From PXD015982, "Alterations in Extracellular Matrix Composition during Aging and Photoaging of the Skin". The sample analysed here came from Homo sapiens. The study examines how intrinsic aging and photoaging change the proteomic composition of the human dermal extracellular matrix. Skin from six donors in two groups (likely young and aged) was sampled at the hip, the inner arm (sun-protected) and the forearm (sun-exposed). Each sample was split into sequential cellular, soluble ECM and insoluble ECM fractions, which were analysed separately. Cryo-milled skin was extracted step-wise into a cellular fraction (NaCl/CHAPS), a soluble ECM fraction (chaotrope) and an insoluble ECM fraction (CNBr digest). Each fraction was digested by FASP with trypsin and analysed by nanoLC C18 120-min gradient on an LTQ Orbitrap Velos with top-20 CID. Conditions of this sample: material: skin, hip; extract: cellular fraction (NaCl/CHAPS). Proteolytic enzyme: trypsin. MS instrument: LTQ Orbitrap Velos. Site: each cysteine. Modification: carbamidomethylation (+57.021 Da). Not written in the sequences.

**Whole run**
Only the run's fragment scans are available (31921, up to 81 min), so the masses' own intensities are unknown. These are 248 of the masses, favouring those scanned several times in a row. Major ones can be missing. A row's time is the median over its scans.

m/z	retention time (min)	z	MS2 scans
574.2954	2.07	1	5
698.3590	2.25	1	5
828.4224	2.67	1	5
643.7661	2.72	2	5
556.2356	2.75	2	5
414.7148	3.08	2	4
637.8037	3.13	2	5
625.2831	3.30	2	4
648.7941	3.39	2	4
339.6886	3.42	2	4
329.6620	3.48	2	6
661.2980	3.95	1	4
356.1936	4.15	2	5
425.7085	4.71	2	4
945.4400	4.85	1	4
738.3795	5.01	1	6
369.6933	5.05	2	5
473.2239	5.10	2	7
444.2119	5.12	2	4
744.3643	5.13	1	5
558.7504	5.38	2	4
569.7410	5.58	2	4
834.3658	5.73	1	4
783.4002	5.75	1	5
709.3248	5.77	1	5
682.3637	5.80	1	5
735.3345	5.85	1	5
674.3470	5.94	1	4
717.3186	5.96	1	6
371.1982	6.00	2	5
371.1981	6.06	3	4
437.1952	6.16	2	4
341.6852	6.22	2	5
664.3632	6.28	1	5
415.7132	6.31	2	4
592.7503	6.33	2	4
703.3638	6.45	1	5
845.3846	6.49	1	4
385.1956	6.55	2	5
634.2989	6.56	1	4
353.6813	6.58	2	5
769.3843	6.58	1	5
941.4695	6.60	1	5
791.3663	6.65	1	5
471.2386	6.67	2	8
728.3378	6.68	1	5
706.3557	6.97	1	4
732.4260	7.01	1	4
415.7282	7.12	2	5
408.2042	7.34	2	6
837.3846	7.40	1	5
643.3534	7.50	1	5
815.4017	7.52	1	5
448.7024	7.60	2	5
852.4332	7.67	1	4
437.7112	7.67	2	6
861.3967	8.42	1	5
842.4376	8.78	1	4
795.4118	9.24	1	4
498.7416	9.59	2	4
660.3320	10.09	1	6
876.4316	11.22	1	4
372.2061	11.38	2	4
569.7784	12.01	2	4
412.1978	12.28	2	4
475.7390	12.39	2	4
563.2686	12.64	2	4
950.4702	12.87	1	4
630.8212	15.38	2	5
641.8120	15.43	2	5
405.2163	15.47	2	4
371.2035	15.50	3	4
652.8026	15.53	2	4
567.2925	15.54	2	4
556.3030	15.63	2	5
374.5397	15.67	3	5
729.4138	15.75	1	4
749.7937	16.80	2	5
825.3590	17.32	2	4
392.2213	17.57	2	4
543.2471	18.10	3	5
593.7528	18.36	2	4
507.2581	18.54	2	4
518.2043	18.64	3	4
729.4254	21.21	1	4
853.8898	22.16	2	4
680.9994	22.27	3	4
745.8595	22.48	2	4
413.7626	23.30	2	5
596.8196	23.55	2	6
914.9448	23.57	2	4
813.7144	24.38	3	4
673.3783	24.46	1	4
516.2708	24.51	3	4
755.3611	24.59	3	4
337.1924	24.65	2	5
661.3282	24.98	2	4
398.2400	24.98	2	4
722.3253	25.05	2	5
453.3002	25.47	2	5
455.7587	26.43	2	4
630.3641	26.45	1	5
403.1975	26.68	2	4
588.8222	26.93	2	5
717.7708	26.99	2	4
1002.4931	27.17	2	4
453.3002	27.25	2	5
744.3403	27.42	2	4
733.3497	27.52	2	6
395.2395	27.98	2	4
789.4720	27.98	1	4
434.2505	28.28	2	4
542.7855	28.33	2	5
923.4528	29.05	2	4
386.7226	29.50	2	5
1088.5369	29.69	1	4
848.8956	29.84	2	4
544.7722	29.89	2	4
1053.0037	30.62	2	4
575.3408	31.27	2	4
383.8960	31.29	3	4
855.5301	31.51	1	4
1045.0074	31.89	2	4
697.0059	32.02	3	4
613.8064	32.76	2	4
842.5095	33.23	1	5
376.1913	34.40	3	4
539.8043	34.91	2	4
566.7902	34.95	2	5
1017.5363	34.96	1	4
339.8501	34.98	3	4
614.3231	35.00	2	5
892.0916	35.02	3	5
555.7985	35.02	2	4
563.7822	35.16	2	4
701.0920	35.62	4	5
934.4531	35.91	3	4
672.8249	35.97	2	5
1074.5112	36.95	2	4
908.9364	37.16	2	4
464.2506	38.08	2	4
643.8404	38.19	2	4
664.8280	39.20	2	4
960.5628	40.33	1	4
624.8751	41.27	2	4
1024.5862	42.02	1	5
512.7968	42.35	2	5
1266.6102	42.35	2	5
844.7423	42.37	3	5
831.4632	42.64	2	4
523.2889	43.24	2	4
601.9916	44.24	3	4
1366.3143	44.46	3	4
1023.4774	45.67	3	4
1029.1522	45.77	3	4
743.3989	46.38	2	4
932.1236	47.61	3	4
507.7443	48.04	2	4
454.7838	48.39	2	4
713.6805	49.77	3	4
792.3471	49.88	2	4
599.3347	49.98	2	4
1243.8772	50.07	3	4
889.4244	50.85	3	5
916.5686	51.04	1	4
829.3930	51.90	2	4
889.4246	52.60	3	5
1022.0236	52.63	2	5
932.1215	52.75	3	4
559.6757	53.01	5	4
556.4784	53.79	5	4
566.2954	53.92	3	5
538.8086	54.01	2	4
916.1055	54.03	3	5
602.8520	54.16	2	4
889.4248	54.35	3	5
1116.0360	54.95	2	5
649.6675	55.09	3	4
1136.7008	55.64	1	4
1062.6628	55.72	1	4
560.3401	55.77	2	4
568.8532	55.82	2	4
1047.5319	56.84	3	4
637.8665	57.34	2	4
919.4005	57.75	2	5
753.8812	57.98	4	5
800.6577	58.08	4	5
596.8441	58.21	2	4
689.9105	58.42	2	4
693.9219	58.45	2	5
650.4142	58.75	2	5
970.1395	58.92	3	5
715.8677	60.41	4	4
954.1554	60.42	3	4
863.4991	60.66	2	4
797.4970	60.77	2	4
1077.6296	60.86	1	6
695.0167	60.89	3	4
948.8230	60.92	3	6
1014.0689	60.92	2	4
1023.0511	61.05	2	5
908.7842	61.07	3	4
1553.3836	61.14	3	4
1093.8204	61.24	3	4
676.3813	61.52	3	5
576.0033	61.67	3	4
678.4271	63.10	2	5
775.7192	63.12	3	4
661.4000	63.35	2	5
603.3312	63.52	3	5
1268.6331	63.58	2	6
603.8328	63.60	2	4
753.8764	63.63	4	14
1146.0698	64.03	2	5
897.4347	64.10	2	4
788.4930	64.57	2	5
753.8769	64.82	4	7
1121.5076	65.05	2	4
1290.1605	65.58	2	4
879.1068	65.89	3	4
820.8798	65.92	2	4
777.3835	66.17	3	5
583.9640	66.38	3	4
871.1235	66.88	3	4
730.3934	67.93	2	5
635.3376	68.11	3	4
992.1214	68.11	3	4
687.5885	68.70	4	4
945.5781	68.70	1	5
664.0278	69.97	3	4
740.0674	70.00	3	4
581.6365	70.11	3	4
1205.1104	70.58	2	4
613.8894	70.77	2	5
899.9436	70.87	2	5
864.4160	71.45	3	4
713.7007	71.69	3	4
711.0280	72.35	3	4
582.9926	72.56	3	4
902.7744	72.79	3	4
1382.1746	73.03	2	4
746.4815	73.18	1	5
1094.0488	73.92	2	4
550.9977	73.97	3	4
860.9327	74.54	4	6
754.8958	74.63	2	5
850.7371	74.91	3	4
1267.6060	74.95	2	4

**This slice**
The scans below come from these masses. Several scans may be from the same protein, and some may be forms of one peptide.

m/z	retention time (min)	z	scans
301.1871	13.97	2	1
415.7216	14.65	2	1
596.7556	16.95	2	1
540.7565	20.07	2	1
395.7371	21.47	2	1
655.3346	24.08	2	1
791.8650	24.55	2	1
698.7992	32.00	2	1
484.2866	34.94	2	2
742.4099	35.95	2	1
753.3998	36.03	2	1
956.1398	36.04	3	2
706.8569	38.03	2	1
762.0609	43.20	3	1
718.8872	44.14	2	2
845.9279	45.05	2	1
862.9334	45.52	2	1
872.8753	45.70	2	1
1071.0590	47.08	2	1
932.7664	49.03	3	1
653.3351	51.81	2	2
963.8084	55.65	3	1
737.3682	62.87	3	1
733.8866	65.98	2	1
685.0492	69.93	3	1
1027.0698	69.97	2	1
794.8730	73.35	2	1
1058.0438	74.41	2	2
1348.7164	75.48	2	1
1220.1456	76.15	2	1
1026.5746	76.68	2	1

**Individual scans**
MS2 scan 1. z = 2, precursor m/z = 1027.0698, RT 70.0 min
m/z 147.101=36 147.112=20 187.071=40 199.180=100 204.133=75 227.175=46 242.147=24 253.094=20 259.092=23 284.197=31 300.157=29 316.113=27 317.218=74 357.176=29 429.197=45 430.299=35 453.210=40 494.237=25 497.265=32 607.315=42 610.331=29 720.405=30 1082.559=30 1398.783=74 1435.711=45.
Fragment annotation:
y1	147.112
y2	204.133
y3	317.218
y4	430.299
y13	1398.783
b2	227.175
b3	284.197
a2	199.180
int. GE	187.071
int. LQ	242.147
int. HD	253.094
int. EE	259.092
int. LGE	300.157
int. GEE	316.113
int. DLQ	357.176
int. LGEE	429.197
int. SLHD	453.210
int. HDLQ	494.237
Sequence: ILGEELGFASLHDLQLLGK (0.90)
Source protein: Apolipoprotein B-100 (APOB, P04114)

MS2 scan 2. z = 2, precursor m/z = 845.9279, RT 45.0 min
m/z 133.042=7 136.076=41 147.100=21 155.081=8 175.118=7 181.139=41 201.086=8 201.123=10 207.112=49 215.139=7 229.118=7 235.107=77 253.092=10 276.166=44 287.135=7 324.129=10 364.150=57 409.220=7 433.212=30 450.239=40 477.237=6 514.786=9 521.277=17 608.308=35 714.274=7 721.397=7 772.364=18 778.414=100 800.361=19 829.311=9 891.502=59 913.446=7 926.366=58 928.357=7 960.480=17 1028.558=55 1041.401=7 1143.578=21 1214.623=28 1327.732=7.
Fragment annotation: no ion series assigned
Sequence: no confident match

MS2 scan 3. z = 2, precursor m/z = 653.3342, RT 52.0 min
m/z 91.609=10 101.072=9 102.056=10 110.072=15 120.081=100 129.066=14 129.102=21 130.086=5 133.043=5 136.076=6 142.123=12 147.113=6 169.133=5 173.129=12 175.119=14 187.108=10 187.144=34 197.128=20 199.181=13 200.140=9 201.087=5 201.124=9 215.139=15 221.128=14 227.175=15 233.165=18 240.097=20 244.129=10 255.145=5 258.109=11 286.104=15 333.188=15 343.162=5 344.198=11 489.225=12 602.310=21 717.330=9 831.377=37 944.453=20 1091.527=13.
Fragment annotation:
y1	175.119
y4	489.225
y5	602.310
y6	717.330
y7	831.377
y8	944.453
y9	1091.527
b2	215.139
y2-NH3	255.145
b2-H2O	197.128
b3-H2O	344.198
a2	187.144
int. IND	343.162
imm F	120.081
imm C(cam)	133.043
Sequence: LTFINDLCGPR (0.99)
Source protein: Extracellular matrix protein 1 (ECM1, Q16610)

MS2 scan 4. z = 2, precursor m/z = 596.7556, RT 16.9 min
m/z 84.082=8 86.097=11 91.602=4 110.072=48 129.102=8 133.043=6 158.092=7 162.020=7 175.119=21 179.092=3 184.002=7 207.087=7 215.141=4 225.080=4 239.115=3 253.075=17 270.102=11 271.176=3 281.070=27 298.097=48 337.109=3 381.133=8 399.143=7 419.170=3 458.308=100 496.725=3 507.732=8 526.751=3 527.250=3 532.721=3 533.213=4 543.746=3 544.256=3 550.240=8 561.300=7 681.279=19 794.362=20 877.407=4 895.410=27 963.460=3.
Fragment annotation:
y1	175.119
y4	550.240
y5	681.279
y6	794.362
y7	895.410
b2	298.097
b3	399.143
y1-NH3	158.092
y3-NH3	419.170
y4-NH3	533.213
y7-H2O	877.407
y8-H2O++	507.732
b3-H2O	381.133
a1	133.043
a2	270.102
int. TI	215.141
int. HT	239.115
imm L/I	86.097
imm H	110.072
Sequence: CHTIMNCTR (0.99)
Source protein: Succinate dehydrogenase [ubiquinone] iron-sulfur subunit, mitochondrial (SDHB, P21912)

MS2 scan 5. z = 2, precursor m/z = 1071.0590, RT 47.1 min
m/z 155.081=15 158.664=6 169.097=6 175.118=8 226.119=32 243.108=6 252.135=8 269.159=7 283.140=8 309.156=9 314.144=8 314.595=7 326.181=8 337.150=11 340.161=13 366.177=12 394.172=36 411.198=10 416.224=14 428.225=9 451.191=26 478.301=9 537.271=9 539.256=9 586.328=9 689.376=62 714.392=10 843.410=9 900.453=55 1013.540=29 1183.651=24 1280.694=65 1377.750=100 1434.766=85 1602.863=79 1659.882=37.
Fragment annotation:
y1	175.118
y4	416.224
y6	586.328
y7	714.392
y9	900.453
y10	1013.540
y12	1183.651
y13	1280.694
y14	1377.750
y14++	689.376
y15	1434.766
y17	1602.863
y18	1659.882
b4	314.144
b5	411.198
b7	539.256
b5-NH3	394.172
b11-H2O	843.410
int. GP	155.081
int. PA	169.097
int. GPA	226.119
int. GPP	252.135
int. QGP	283.140
int. GPPG	309.156
int. PPGLI	478.301
Sequence: GAQGPAGPAGPPGLIGEQGISGPR (0.99)
Source protein: Collagen alpha-3(VI) chain (COL6A3, P12111)

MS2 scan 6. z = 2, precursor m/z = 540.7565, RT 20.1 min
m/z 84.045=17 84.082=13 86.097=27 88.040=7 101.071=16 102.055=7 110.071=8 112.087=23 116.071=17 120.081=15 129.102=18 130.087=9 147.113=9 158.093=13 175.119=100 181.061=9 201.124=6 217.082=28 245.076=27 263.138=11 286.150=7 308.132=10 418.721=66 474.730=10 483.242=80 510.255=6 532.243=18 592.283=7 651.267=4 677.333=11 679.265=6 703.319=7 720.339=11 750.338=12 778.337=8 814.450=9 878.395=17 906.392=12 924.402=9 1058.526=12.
Fragment annotation: no ion series assigned
Sequence: no confident match

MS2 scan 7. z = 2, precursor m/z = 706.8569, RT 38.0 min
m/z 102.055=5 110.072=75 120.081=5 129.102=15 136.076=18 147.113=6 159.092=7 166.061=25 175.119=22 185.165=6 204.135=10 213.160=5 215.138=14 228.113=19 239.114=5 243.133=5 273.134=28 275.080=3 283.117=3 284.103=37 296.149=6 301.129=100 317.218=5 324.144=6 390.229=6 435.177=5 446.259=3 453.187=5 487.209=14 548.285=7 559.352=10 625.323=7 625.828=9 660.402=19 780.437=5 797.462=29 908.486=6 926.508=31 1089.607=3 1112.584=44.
Fragment annotation:
y1	175.119
y5	559.352
y6	660.402
y7	797.462
y8	926.508
y9	1112.584
y10++	625.323
b2	301.129
b3	487.209
y7-NH3	780.437
y7-H2O++	390.229
y8-H2O	908.486
y9-NH3++	548.285
b2-H2O	283.117
a2	273.134
int. LT	215.138
int. HT	239.114
int. HW-CO	296.149
int. HW	324.144
int. HWE-H2O	435.177
int. HWE	453.187
imm E	102.055
imm H	110.072
imm Y	136.076
imm W	159.092
y10++ isotope	625.828
Sequence: YHWEHTGLTLR (0.99)
Source protein: Apolipoprotein B-100 (APOB, P04114)

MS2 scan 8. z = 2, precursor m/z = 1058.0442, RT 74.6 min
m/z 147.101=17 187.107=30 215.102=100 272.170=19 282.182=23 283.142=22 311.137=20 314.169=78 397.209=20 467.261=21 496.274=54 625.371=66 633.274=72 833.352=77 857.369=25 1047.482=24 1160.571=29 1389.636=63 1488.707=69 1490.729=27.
Fragment annotation:
y2	272.170
y5	633.274
y7	833.352
y9	1047.482
y10	1160.571
y12	1389.636
y13	1488.707
b2	215.102
b3	314.169
b5-H2O	496.274
a2	187.107
Sequence: DVVLSIVNDLTIAESNCPR (0.99)
Source protein: Collagen alpha-3(VI) chain (COL6A3, P12111)

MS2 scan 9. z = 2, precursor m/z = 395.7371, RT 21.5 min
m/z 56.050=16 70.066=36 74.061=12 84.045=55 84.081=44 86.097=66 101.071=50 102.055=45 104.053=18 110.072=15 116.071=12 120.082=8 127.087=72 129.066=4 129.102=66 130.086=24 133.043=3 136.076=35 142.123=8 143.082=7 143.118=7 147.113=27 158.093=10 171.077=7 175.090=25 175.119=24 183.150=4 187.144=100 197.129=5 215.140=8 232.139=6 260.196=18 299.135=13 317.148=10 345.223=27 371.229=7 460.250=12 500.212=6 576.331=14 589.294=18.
Fragment annotation: no ion series assigned
Sequence: unidentified

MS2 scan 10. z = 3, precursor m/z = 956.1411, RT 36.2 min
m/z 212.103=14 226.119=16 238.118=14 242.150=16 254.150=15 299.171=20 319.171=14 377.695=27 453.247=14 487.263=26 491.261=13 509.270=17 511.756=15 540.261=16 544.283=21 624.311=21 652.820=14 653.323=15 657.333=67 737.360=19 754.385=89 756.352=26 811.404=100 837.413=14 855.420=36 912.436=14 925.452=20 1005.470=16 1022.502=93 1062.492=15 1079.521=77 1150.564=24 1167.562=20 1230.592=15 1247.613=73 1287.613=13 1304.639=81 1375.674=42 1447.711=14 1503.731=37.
Fragment annotation: no ion series assigned
Sequence: no confident match

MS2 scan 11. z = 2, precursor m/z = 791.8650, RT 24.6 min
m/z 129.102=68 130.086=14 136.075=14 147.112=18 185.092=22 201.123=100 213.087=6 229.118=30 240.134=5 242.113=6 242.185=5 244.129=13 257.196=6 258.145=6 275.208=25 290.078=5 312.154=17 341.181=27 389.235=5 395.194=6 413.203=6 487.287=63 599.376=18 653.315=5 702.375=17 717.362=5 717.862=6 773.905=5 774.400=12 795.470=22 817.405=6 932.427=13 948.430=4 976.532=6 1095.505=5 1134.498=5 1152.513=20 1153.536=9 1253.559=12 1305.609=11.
Fragment annotation:
y1	147.112
y2	275.208
y4	487.287
y6	702.375
y7	817.405
y8	932.427
y9	1095.505
y10	1152.513
y11	1253.559
b2	229.118
y1-H2O	129.102
y1-NH3	130.086
y2-H2O	257.196
y10-H2O	1134.498
b3-H2O	312.154
b4-H2O	413.203
a2	201.123
int. PD-CO	185.092
int. PD	213.087
int. DK	244.129
int. PDK	341.181
imm Y	136.075
Sequence: DLTTGYDDSQPDKK (0.99)
Source protein: Phosphopentomutase (PGM2, Q96G03)

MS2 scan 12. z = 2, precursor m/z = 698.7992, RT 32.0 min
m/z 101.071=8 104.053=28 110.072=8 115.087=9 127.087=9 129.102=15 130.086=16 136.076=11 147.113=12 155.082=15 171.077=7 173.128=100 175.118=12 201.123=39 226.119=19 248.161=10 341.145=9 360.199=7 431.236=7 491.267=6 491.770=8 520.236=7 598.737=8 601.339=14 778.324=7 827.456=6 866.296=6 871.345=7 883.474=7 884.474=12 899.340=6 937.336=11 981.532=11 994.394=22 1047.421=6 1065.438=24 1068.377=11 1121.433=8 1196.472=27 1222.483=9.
Fragment annotation:
y1	147.113
y2	248.161
y6	778.324
y8	994.394
y9	1065.438
y10	1196.472
y10++	598.737
b2	201.123
b8	899.340
y1-H2O	129.102
y1-NH3	130.086
y9-H2O	1047.421
a2	173.128
a8	871.345
imm M	104.053
imm Y	136.076
Sequence: SLMASEEEYSTK with a sodium ion in place of a proton (+21.982 Da) (unlocalised) (0.90)
Source protein: Isoform 2 of Tropomyosin beta chain (TPM2, P07951-2) (or a close relative)

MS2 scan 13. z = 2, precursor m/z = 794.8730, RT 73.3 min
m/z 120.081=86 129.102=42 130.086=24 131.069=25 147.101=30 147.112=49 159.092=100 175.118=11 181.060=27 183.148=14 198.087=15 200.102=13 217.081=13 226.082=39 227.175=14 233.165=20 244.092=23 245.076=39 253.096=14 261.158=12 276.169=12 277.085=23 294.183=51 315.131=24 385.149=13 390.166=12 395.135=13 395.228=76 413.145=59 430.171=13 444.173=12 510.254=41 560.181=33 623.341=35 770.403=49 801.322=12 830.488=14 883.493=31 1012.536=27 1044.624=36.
Fragment annotation:
y1	147.112
y2	294.183
y3	395.228
y4	510.254
y5	623.341
y6	770.403
y7	883.493
y8	1012.536
b2	244.092
b3	430.171
y1-H2O	129.102
y1-NH3	130.086
y2-H2O	276.169
b2-H2O	226.082
b3-NH3	413.145
b4-NH3	560.181
b6-H2O	801.322
int. DT	217.081
int. LF-CO	233.165
int. LF	261.158
int. M[Oxidation]E	277.085
int. M[Oxidation]EL	390.166
imm F	120.081
imm W	159.092
Sequence: QDWM[Oxidation]ELFIDTFK (0.99)
Source protein: Isoform 2C2A of Collagen alpha-2(VI) chain (COL6A2, P12110-2)

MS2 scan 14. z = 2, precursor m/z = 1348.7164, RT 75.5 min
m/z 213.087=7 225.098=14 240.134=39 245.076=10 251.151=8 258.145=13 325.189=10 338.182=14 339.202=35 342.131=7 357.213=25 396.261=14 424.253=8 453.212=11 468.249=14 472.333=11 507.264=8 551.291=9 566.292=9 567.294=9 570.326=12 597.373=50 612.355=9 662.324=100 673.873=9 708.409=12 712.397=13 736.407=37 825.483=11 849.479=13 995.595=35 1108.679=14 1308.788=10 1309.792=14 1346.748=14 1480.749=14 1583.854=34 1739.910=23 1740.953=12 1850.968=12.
Fragment annotation:
y5	597.373
y6	712.397
y7	825.483
y9	995.595
y10	1108.679
y12	1308.788
y14	1583.854
y16	1739.910
b2	258.145
b3	357.213
y17-NH3	1850.968
b2-H2O	240.134
b3-H2O	339.202
b4-H2O	468.249
int. SH	225.098
int. HL	251.151
int. SHL	338.182
int. LDSH	453.212
y12 isotope	1309.792
Sequence: EKVETELQGVCDTVLGLLDSHLIK (0.90)
Source protein: 14-3-3 protein sigma (SFN, P31947)

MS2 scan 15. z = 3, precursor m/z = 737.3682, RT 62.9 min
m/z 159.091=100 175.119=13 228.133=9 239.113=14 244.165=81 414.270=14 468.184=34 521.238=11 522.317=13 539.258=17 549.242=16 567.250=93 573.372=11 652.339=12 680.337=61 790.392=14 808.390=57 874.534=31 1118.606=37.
Fragment annotation:
y2	244.165
y4	414.270
b2	239.113
b4	468.184
b5	567.250
b6	680.337
b7	808.390
b5-H2O	549.242
a5	539.258
a6	652.339
int. LN	228.133
imm W	159.091
Sequence: HTDNVIQWLNAM[Oxidation]DEIGLPK (0.90)
Source protein: Ras GTPase-activating-like protein IQGAP1 (IQGAP1, P46940)

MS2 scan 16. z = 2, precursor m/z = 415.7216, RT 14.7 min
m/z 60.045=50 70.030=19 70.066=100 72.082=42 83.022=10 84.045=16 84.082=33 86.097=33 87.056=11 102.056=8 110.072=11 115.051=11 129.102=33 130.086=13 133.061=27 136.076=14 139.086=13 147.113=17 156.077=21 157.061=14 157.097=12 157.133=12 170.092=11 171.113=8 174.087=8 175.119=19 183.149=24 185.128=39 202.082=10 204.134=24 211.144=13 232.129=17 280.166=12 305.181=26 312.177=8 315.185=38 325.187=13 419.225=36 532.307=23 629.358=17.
Fragment annotation:
y1	147.113
y2	204.134
y3	305.181
y4	419.225
y5	532.307
y6	629.358
y6++	315.185
b2	115.051
b3	202.082
y1-H2O	129.102
y1-NH3	130.086
a2	87.056
a3	174.087
int. PL-CO	183.149
int. PL	211.144
int. PLN	325.187
imm S	60.045
imm P	70.066
imm K-NH3	84.082
imm L/I	86.097
Sequence: GGSPLNTGK (0.99)
Source protein: Collagen alpha-3(VI) chain (COL6A3, P12111)

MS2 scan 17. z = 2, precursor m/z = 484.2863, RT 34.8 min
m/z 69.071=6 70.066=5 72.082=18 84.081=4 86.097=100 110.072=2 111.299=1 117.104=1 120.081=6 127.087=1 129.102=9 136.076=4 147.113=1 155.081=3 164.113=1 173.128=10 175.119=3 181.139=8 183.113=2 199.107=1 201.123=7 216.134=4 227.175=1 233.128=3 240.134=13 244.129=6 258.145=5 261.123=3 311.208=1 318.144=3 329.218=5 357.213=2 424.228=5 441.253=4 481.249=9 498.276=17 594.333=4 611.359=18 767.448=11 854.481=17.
Fragment annotation:
y1	181.139
y3	441.253
y4	498.276
y5	611.359
y7	767.448
y8	854.481
b2	201.123
b3	258.145
b4	357.213
y1-NH3	164.113
y3-NH3	424.228
y4-NH3	481.249
y5-NH3	594.333
b2-H2O	183.113
b3-H2O	240.134
a2	173.128
a4	329.218
int. GP-CO	127.087
int. GP	155.081
int. PY-CO	233.128
int. SGV	244.129
int. PY	261.123
int. GPY	318.144
imm P	70.066
imm V	72.082
imm L/I	86.097
imm Y	136.076
Sequence: ISGVIGPYR[Label:13C(6)] (0.99)
Source protein: Laminin subunit beta-1 (LAMB1, P07942)

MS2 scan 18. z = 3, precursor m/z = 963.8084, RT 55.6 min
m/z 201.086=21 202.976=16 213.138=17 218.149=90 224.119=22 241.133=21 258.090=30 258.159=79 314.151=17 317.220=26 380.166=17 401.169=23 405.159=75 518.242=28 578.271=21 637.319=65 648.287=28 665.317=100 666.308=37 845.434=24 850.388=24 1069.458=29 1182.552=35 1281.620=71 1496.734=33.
Fragment annotation:
y2	218.149
y3	317.220
y8	845.434
y12	1281.620
b6	665.317
b9	1069.458
b10	1182.552
b6-NH3	648.287
a2	258.159
a6	637.319
int. AE	201.086
int. PC	258.090
int. QNH	380.166
int. GDLD	401.169
int. PCF	405.159
int. PCFI	518.242
Sequence: WVGGQHPCFIIAEIGQNHQGDLDVAK (0.90)
Source protein: N-acetylneuraminate-9-phosphate synthase (NANS, Q9NR45)

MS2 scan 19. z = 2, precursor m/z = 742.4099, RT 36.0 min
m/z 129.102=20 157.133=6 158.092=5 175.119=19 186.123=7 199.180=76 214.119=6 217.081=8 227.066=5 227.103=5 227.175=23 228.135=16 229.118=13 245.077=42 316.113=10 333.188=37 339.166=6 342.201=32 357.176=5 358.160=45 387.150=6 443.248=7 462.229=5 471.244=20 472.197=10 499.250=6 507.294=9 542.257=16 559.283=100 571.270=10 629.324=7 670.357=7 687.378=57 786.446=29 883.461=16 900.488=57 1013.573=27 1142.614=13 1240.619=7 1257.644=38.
Fragment annotation:
y1	175.119
y3	333.188
y4	462.229
y5	559.283
y6	687.378
y7	786.446
y8	900.488
y9	1013.573
y9++	507.294
y10	1142.614
y11	1257.644
y11++	629.324
b2	227.175
b3	342.201
b4	471.244
y1-NH3	158.092
y5-NH3	542.257
y6-NH3	670.357
y8-NH3	883.461
y11-NH3	1240.619
a2	199.180
a4	443.248
int. NV-CO	186.123
int. NV	214.119
int. DE-CO	217.081
int. DE-H2O	227.066
int. PE	227.103
int. LN	228.135
int. ID	229.118
int. DE	245.077
int. ELN-H2O	339.166
int. ELN	357.176
int. IDE	358.160
Sequence: IIDELNVKPEGTR (0.99)
Source protein: Collagen alpha-3(VI) chain (COL6A3, P12111)

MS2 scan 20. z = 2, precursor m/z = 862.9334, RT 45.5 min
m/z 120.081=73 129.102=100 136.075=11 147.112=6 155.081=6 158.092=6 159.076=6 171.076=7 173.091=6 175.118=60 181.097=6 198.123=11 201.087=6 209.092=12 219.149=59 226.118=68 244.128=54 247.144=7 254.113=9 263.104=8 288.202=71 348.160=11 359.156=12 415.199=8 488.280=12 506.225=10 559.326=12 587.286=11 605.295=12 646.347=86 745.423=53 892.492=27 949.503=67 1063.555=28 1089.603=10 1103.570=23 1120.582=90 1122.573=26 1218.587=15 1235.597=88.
Fragment annotation:
y1	175.118
y2	288.202
y4	488.280
y5	559.326
y6	646.347
y7	745.423
y8	892.492
y9	949.503
y10	1063.555
y11	1120.582
y12	1235.597
b2	247.144
b5	605.295
y1-NH3	158.092
y11-NH3	1103.570
y12-NH3	1218.587
b5-H2O	587.286
a2	219.149
int. SA	159.076
int. AE-CO	173.091
int. AE	201.087
int. DK	244.128
int. FD	263.104
int. DKD	359.156
int. FDKD	506.225
imm F	120.081
Sequence: VFDKDGNGFVSAAELR (0.99)
Source protein: Calmodulin-like protein 3 (CALML3, P27482)

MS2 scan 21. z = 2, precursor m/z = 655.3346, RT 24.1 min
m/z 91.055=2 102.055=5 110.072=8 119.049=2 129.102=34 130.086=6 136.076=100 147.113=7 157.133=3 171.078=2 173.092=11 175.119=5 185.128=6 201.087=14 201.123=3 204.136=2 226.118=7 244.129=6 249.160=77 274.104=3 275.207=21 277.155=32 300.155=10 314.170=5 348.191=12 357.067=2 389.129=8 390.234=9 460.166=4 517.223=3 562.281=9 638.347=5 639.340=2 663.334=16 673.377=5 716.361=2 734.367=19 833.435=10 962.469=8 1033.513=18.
Fragment annotation:
y1	147.113
y2	275.207
y3	390.234
y5	562.281
y6	663.334
y7	734.367
y8	833.435
y9	962.469
y10	1033.513
b2	277.155
b3	348.191
y1-H2O	129.102
y1-NH3	130.086
y7-H2O	716.361
a2	249.160
int. LA-CO	157.133
int. AT	173.092
int. LA	185.128
int. AE	201.087
int. DK	244.129
int. TGD	274.104
int. AEV	300.155
int. LAE	314.170
int. TGDD	389.129
imm E	102.055
imm Y	136.076
Sequence: YLAEVATGDDKK (0.99)
Source protein: 14-3-3 protein sigma (SFN, P31947)

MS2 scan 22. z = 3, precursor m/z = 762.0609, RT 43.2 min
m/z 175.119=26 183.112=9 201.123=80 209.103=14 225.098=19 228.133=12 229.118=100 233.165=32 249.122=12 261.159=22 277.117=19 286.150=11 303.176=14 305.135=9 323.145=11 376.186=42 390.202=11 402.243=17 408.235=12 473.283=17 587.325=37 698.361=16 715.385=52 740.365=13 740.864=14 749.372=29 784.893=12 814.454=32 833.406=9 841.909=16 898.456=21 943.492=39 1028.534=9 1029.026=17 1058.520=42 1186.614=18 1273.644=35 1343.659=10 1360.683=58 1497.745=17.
Fragment annotation:
y1	175.119
y2	303.176
y3	402.243
y4	473.283
y5	587.325
y6	715.385
y7	814.454
y8	943.492
y9	1058.520
y10	1186.614
y11	1273.644
y12	1360.683
y13	1497.745
y13++	749.372
y14++	784.893
y15++	841.909
y16++	898.456
y18++	1028.534
b2	229.118
b3	376.186
y2-NH3	286.150
y6-NH3	698.361
y12-NH3	1343.659
y13-H2O++	740.365
y13-NH3++	740.864
y15-NH3++	833.406
a2	201.123
int. AH	209.103
int. HS	225.098
int. LN	228.133
int. FL-CO	233.165
int. EF-CO	249.122
int. FL	261.159
int. EF	277.117
int. NAH	323.145
int. EFL	390.202
Sequence: VEFLLNAHSSKDEVQNAVQR (0.99)
Source protein: Collagen alpha-3(VI) chain (COL6A3, P12111)

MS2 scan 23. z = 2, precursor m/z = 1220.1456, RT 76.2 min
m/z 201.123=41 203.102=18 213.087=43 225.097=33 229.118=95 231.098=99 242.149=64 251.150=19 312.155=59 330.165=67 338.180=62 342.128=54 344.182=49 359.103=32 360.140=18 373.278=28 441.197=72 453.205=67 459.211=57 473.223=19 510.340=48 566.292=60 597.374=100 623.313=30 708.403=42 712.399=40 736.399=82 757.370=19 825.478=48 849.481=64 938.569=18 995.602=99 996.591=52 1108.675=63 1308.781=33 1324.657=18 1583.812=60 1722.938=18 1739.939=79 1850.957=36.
Against scan 14, the neutral mass is about 257.14 Da lighter. Recurring here: scan 14's y5, y6, y7, y9, y10, y12 and y16.
Fragment annotation:
y3	373.278
y4	510.340
y5	597.374
y6	712.399
y7	825.478
y8	938.569
y9	995.602
y10	1108.675
y12	1308.781
y16	1739.939
b2	229.118
b3	330.165
b4	459.211
b7	757.370
y16-NH3	1722.938
y17-NH3	1850.957
b3-H2O	312.155
b4-H2O	441.197
a2	201.123
int. ET-CO	203.102
int. ET-H2O	213.087
int. SH	225.097
int. ET	231.098
int. LQ	242.149
int. HL	251.150
int. SHL	338.180
int. ETE-H2O	342.128
int. TEL	344.182
int. ETE	360.140
int. ETEL	473.223
Sequence: VETELQGVCDTVLGLLDSHLIK (0.99)
Source protein: 14-3-3 protein sigma (SFN, P31947)

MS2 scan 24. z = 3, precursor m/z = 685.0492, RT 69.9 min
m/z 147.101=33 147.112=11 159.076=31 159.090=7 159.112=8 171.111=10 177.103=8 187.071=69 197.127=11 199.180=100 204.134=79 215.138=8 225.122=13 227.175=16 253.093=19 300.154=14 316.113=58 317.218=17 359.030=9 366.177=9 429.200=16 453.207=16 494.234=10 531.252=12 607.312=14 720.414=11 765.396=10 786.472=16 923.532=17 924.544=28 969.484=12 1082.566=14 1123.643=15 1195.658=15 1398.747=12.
The same neutral mass as scan 1, in a different charge state and at about the same time. The peaks in common include that scan's b2, y1, y2 and y3.
Fragment annotation:
y1	147.112
y2	204.134
y3	317.218
y3++	159.112
y7	786.472
y8	923.532
y10	1123.643
b2	227.175
a2	199.180
int. LGE	300.154
int. GEE	316.113
int. LHD	366.177
int. LGEE	429.200
int. SLHD	453.207
int. HDLQ	494.234
Sequence: ILGEELGFASLHDLQLLGK (0.90)
Source protein: Apolipoprotein B-100 (APOB, P04114)

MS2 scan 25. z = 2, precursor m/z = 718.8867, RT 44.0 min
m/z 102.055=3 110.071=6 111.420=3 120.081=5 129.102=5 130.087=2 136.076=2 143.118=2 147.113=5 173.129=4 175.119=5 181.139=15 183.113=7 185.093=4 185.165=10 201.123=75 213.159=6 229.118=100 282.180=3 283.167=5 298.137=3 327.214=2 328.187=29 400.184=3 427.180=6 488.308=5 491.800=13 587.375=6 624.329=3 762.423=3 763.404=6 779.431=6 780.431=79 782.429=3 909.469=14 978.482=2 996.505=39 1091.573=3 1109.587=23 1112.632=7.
Fragment annotation:
y1	181.139
y7	780.431
y8	909.469
y9	996.505
y10	1109.587
b2	229.118
b3	328.187
y7-H2O	762.423
y7-NH3	763.404
y10-H2O	1091.573
a2	201.123
int. PS	185.093
int. LV-CO	185.165
int. LV	213.159
int. PSSQ	400.184
imm E	102.055
Sequence: DLVLSEPSSQSLR[Label:13C(6)] (0.99)
Source protein: Collagen alpha-1(VII) chain (COL7A1, Q02388)

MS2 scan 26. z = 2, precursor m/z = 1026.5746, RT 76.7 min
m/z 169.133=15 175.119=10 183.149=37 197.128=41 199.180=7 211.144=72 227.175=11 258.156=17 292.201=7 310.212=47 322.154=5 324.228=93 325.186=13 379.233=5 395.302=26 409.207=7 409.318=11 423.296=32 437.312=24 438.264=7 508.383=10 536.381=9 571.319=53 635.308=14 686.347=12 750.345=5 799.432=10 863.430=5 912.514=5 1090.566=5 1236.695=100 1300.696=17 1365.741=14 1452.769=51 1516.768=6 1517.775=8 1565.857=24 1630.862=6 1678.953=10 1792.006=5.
Fragment annotation:
y1	175.119
y2	322.154
y6	750.345
y7	863.430
y9	1090.566
y11	1300.696
y13	1516.768
b2	197.128
b3	310.212
b4	423.296
b5	536.381
y2-CH4SO	258.156
y5-CH4SO	571.319
y6-CH4SO	686.347
y7-CH4SO	799.432
y8-CH4SO	912.514
y11-CH4SO	1236.695
y12-CH4SO	1365.741
y13-CH4SO	1452.769
y14-CH4SO	1565.857
b3-H2O	292.201
a2	169.133
a4	395.302
a5	508.383
int. PLL	324.228
int. PIN	325.186
int. PLLL	437.312
y13 isotope	1517.775
Sequence: VPLLLSEPINIIDALEM[Oxidation]R (0.99)
Source protein: Apolipoprotein B-100 (APOB, P04114)

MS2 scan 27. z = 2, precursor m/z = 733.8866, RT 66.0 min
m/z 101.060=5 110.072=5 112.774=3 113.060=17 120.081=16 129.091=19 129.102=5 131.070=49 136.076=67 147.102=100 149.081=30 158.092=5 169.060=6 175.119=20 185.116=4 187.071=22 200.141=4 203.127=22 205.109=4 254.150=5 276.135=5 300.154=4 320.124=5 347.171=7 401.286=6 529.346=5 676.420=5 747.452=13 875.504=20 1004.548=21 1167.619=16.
Fragment annotation:
y1	175.119
y3	401.286
y4	529.346
y5	676.420
y6	747.452
y7	875.504
y8	1004.548
y9	1167.619
b2	187.071
b3	300.154
y1-NH3	158.092
b2-H2O	169.060
int. FQ	276.135
int. QAF	347.171
imm F	120.081
imm Y	136.076
Sequence: EGLYEQAFQLLR (0.99)
Source protein: Tumor necrosis factor receptor type 1-associated DEATH domain protein (TRADD, Q15628)

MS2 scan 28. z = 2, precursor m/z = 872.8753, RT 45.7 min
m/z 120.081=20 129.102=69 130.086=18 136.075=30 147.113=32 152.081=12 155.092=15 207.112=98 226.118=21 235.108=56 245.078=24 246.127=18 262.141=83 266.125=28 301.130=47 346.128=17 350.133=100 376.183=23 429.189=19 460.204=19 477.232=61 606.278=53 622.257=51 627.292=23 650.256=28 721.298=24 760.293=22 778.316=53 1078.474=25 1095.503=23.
Fragment annotation:
y1	147.113
y2	262.141
y3	376.183
y4	477.232
y5	606.278
y6	721.298
y9	1095.503
b2	235.108
b3	350.133
b5	650.256
b6	778.316
y1-H2O	129.102
y1-NH3	130.086
y4-NH3	460.204
y9-NH3	1078.474
a2	207.112
int. DE	245.078
int. HQ	266.125
int. YH	301.130
int. YHQ	429.189
imm F	120.081
imm Y	136.075
Sequence: SFDYHQFVDETNDK (0.99)
Source protein: Apolipoprotein B-100 (APOB, P04114)

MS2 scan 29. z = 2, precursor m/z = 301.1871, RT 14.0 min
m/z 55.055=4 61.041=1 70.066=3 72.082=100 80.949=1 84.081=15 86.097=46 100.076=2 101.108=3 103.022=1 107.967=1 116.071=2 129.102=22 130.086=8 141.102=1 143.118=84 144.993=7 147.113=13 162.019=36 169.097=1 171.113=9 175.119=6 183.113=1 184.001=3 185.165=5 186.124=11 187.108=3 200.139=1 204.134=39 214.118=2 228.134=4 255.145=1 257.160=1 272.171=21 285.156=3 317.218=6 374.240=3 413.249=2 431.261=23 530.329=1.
Fragment annotation:
y1	147.113
y2	204.134
y3	317.218
y4	374.240
y5	431.261
y6	530.329
b2	171.113
b3	228.134
b4	285.156
y1-H2O	129.102
y1-NH3	130.086
y2-H2O	186.124
y2-NH3	187.108
a2	143.118
a3	200.139
a4	257.160
int. VGG	214.118
imm V	72.082
imm K-NH3	84.081
imm L/I	86.097
imm K	101.108
Sequence: AVGGLGK (0.99)
Source protein: Dermcidin (DCD, P81605)

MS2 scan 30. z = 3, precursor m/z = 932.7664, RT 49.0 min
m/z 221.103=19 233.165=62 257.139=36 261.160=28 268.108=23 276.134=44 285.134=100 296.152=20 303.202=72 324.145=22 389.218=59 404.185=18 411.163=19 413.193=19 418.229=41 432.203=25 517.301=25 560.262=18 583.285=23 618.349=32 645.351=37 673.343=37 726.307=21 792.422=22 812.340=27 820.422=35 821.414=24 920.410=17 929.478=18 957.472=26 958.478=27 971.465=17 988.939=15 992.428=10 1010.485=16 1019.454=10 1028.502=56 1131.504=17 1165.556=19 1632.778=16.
Fragment annotation:
y3	303.202
y4	418.229
y5	517.301
y6	618.349
y9	971.465
y10	1028.502
y11	1165.556
y11++	583.285
y17++	920.410
y18++	988.939
b2	261.160
b3	389.218
b5	673.343
b6	820.422
b7	957.472
y10-H2O	1010.485
b19-H2O++	1131.504
a2	233.165
a5	645.351
a6	792.422
a7	929.478
int. FH-CO	257.139
int. FQ	276.134
int. FH	285.134
int. HW-CO	296.152
int. HW	324.145
int. EHGS	411.163
int. QFH	413.193
int. FHF	432.203
int. FQFH	560.262
b7 isotope	958.478
Sequence: LFQFHFHWGSTNEHGSEHTVDGVK (0.99)
Source protein: Carbonic anhydrase 1 (CA1, P00915)

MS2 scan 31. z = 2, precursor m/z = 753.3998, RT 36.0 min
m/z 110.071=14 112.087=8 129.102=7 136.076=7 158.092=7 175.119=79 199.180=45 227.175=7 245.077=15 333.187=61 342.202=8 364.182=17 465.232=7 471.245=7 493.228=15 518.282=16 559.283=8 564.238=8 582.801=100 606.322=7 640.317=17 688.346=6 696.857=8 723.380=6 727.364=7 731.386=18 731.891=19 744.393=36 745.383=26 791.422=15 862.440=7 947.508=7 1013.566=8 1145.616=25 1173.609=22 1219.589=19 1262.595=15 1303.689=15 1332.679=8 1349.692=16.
Relative to scan 19, this peptide measures about 21.98 Da heavier. The peaks in common include that scan's b2, y1, y3, y5 and y9. Shifted by that mass, divided by the ion's charge: that scan's b3 to 364.182, b4 to 493.228, y11++ to 640.317.
Fragment annotation:
y1	175.119
y3	333.187
y5	559.283
y9	1013.566
y11++	640.317
y12++	696.857
b2	227.175
b3	364.182
b4	493.228
b8	947.508
b10	1173.609
y1-NH3	158.092
y11-NH3	1262.595
y12-NH3++	688.346
a2	199.180
a4	465.232
a10	1145.616
parent-H2O++	744.393
imm R-NH3	112.087
Sequence: IIDELNVKPEGTR, carrying a sodium ion in place of a proton (+21.982 Da) at an undetermined site (0.90)
Source protein: Collagen alpha-3(VI) chain (COL6A3, P12111)

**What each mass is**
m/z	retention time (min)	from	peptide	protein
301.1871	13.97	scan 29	AVGGLGK	DCD
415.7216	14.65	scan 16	GGSPLNTGK	COL6A3
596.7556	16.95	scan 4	CHTIMNCTR	SDHB
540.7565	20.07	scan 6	not assigned	-
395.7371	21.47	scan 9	not assigned	-
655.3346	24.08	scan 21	YLAEVATGDDKK	SFN
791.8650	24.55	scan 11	DLTTGYDDSQPDKK	PGM2
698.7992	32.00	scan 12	SLMASEEEYSTK and a sodium ion in place of a proton (+21.982 Da), position not fixed by the fragments	TPM2 (or a close relative)
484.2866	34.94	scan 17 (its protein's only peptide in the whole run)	ISGVIGPYR[Label:13C(6)]	LAMB1 (rests on one peptide)
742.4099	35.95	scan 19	IIDELNVKPEGTR	COL6A3
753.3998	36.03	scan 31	IIDELNVKPEGTR with a sodium ion in place of a proton (+21.982 Da) (unlocalised)	COL6A3
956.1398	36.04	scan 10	not assigned	-
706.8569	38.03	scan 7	YHWEHTGLTLR	APOB
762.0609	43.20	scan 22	VEFLLNAHSSKDEVQNAVQR	COL6A3
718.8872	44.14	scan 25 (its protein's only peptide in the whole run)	DLVLSEPSSQSLR[Label:13C(6)]	COL7A1 (rests on one peptide)
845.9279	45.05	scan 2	not assigned	-
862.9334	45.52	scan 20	VFDKDGNGFVSAAELR	CALML3
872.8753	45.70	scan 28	SFDYHQFVDETNDK	APOB
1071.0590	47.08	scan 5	GAQGPAGPAGPPGLIGEQGISGPR	COL6A3
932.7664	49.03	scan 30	LFQFHFHWGSTNEHGSEHTVDGVK	CA1
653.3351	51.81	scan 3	LTFINDLCGPR	ECM1
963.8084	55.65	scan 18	WVGGQHPCFIIAEIGQNHQGDLDVAK	NANS
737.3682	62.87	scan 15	HTDNVIQWLNAM[Oxidation]DEIGLPK	IQGAP1
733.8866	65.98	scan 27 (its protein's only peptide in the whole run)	EGLYEQAFQLLR	TRADD (rests on one peptide)
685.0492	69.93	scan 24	ILGEELGFASLHDLQLLGK	APOB
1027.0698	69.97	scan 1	ILGEELGFASLHDLQLLGK	APOB
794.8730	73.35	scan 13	QDWM[Oxidation]ELFIDTFK	COL6A2
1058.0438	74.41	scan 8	DVVLSIVNDLTIAESNCPR	COL6A3
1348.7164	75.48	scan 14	EKVETELQGVCDTVLGLLDSHLIK	SFN
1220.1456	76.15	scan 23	VETELQGVCDTVLGLLDSHLIK	SFN
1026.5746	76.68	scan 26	VPLLLSEPINIIDALEM[Oxidation]R	APOB

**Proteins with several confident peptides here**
- Scans 1, 7, 24, 26 and 28: 4 peptides of Apolipoprotein B-100 (APOB, P04114). These scans cover residues 779-797, 2026-2043, 2429-2442 and 4088-4098 of its 4563 residues.
- Scans 5, 8, 16, 19, 22 and 31: 5 peptides of Collagen alpha-3(VI) chain (COL6A3, P12111). These scans cover residues 862-874, 1282-1301, 1510-1518, 2228-2251 and 2423-2441 of its 3177 residues.
- Scans 14, 21 and 23: 3 peptides of 14-3-3 protein sigma (SFN, P31947). These scans cover residues 86-109 and 130-141 of its 248 residues.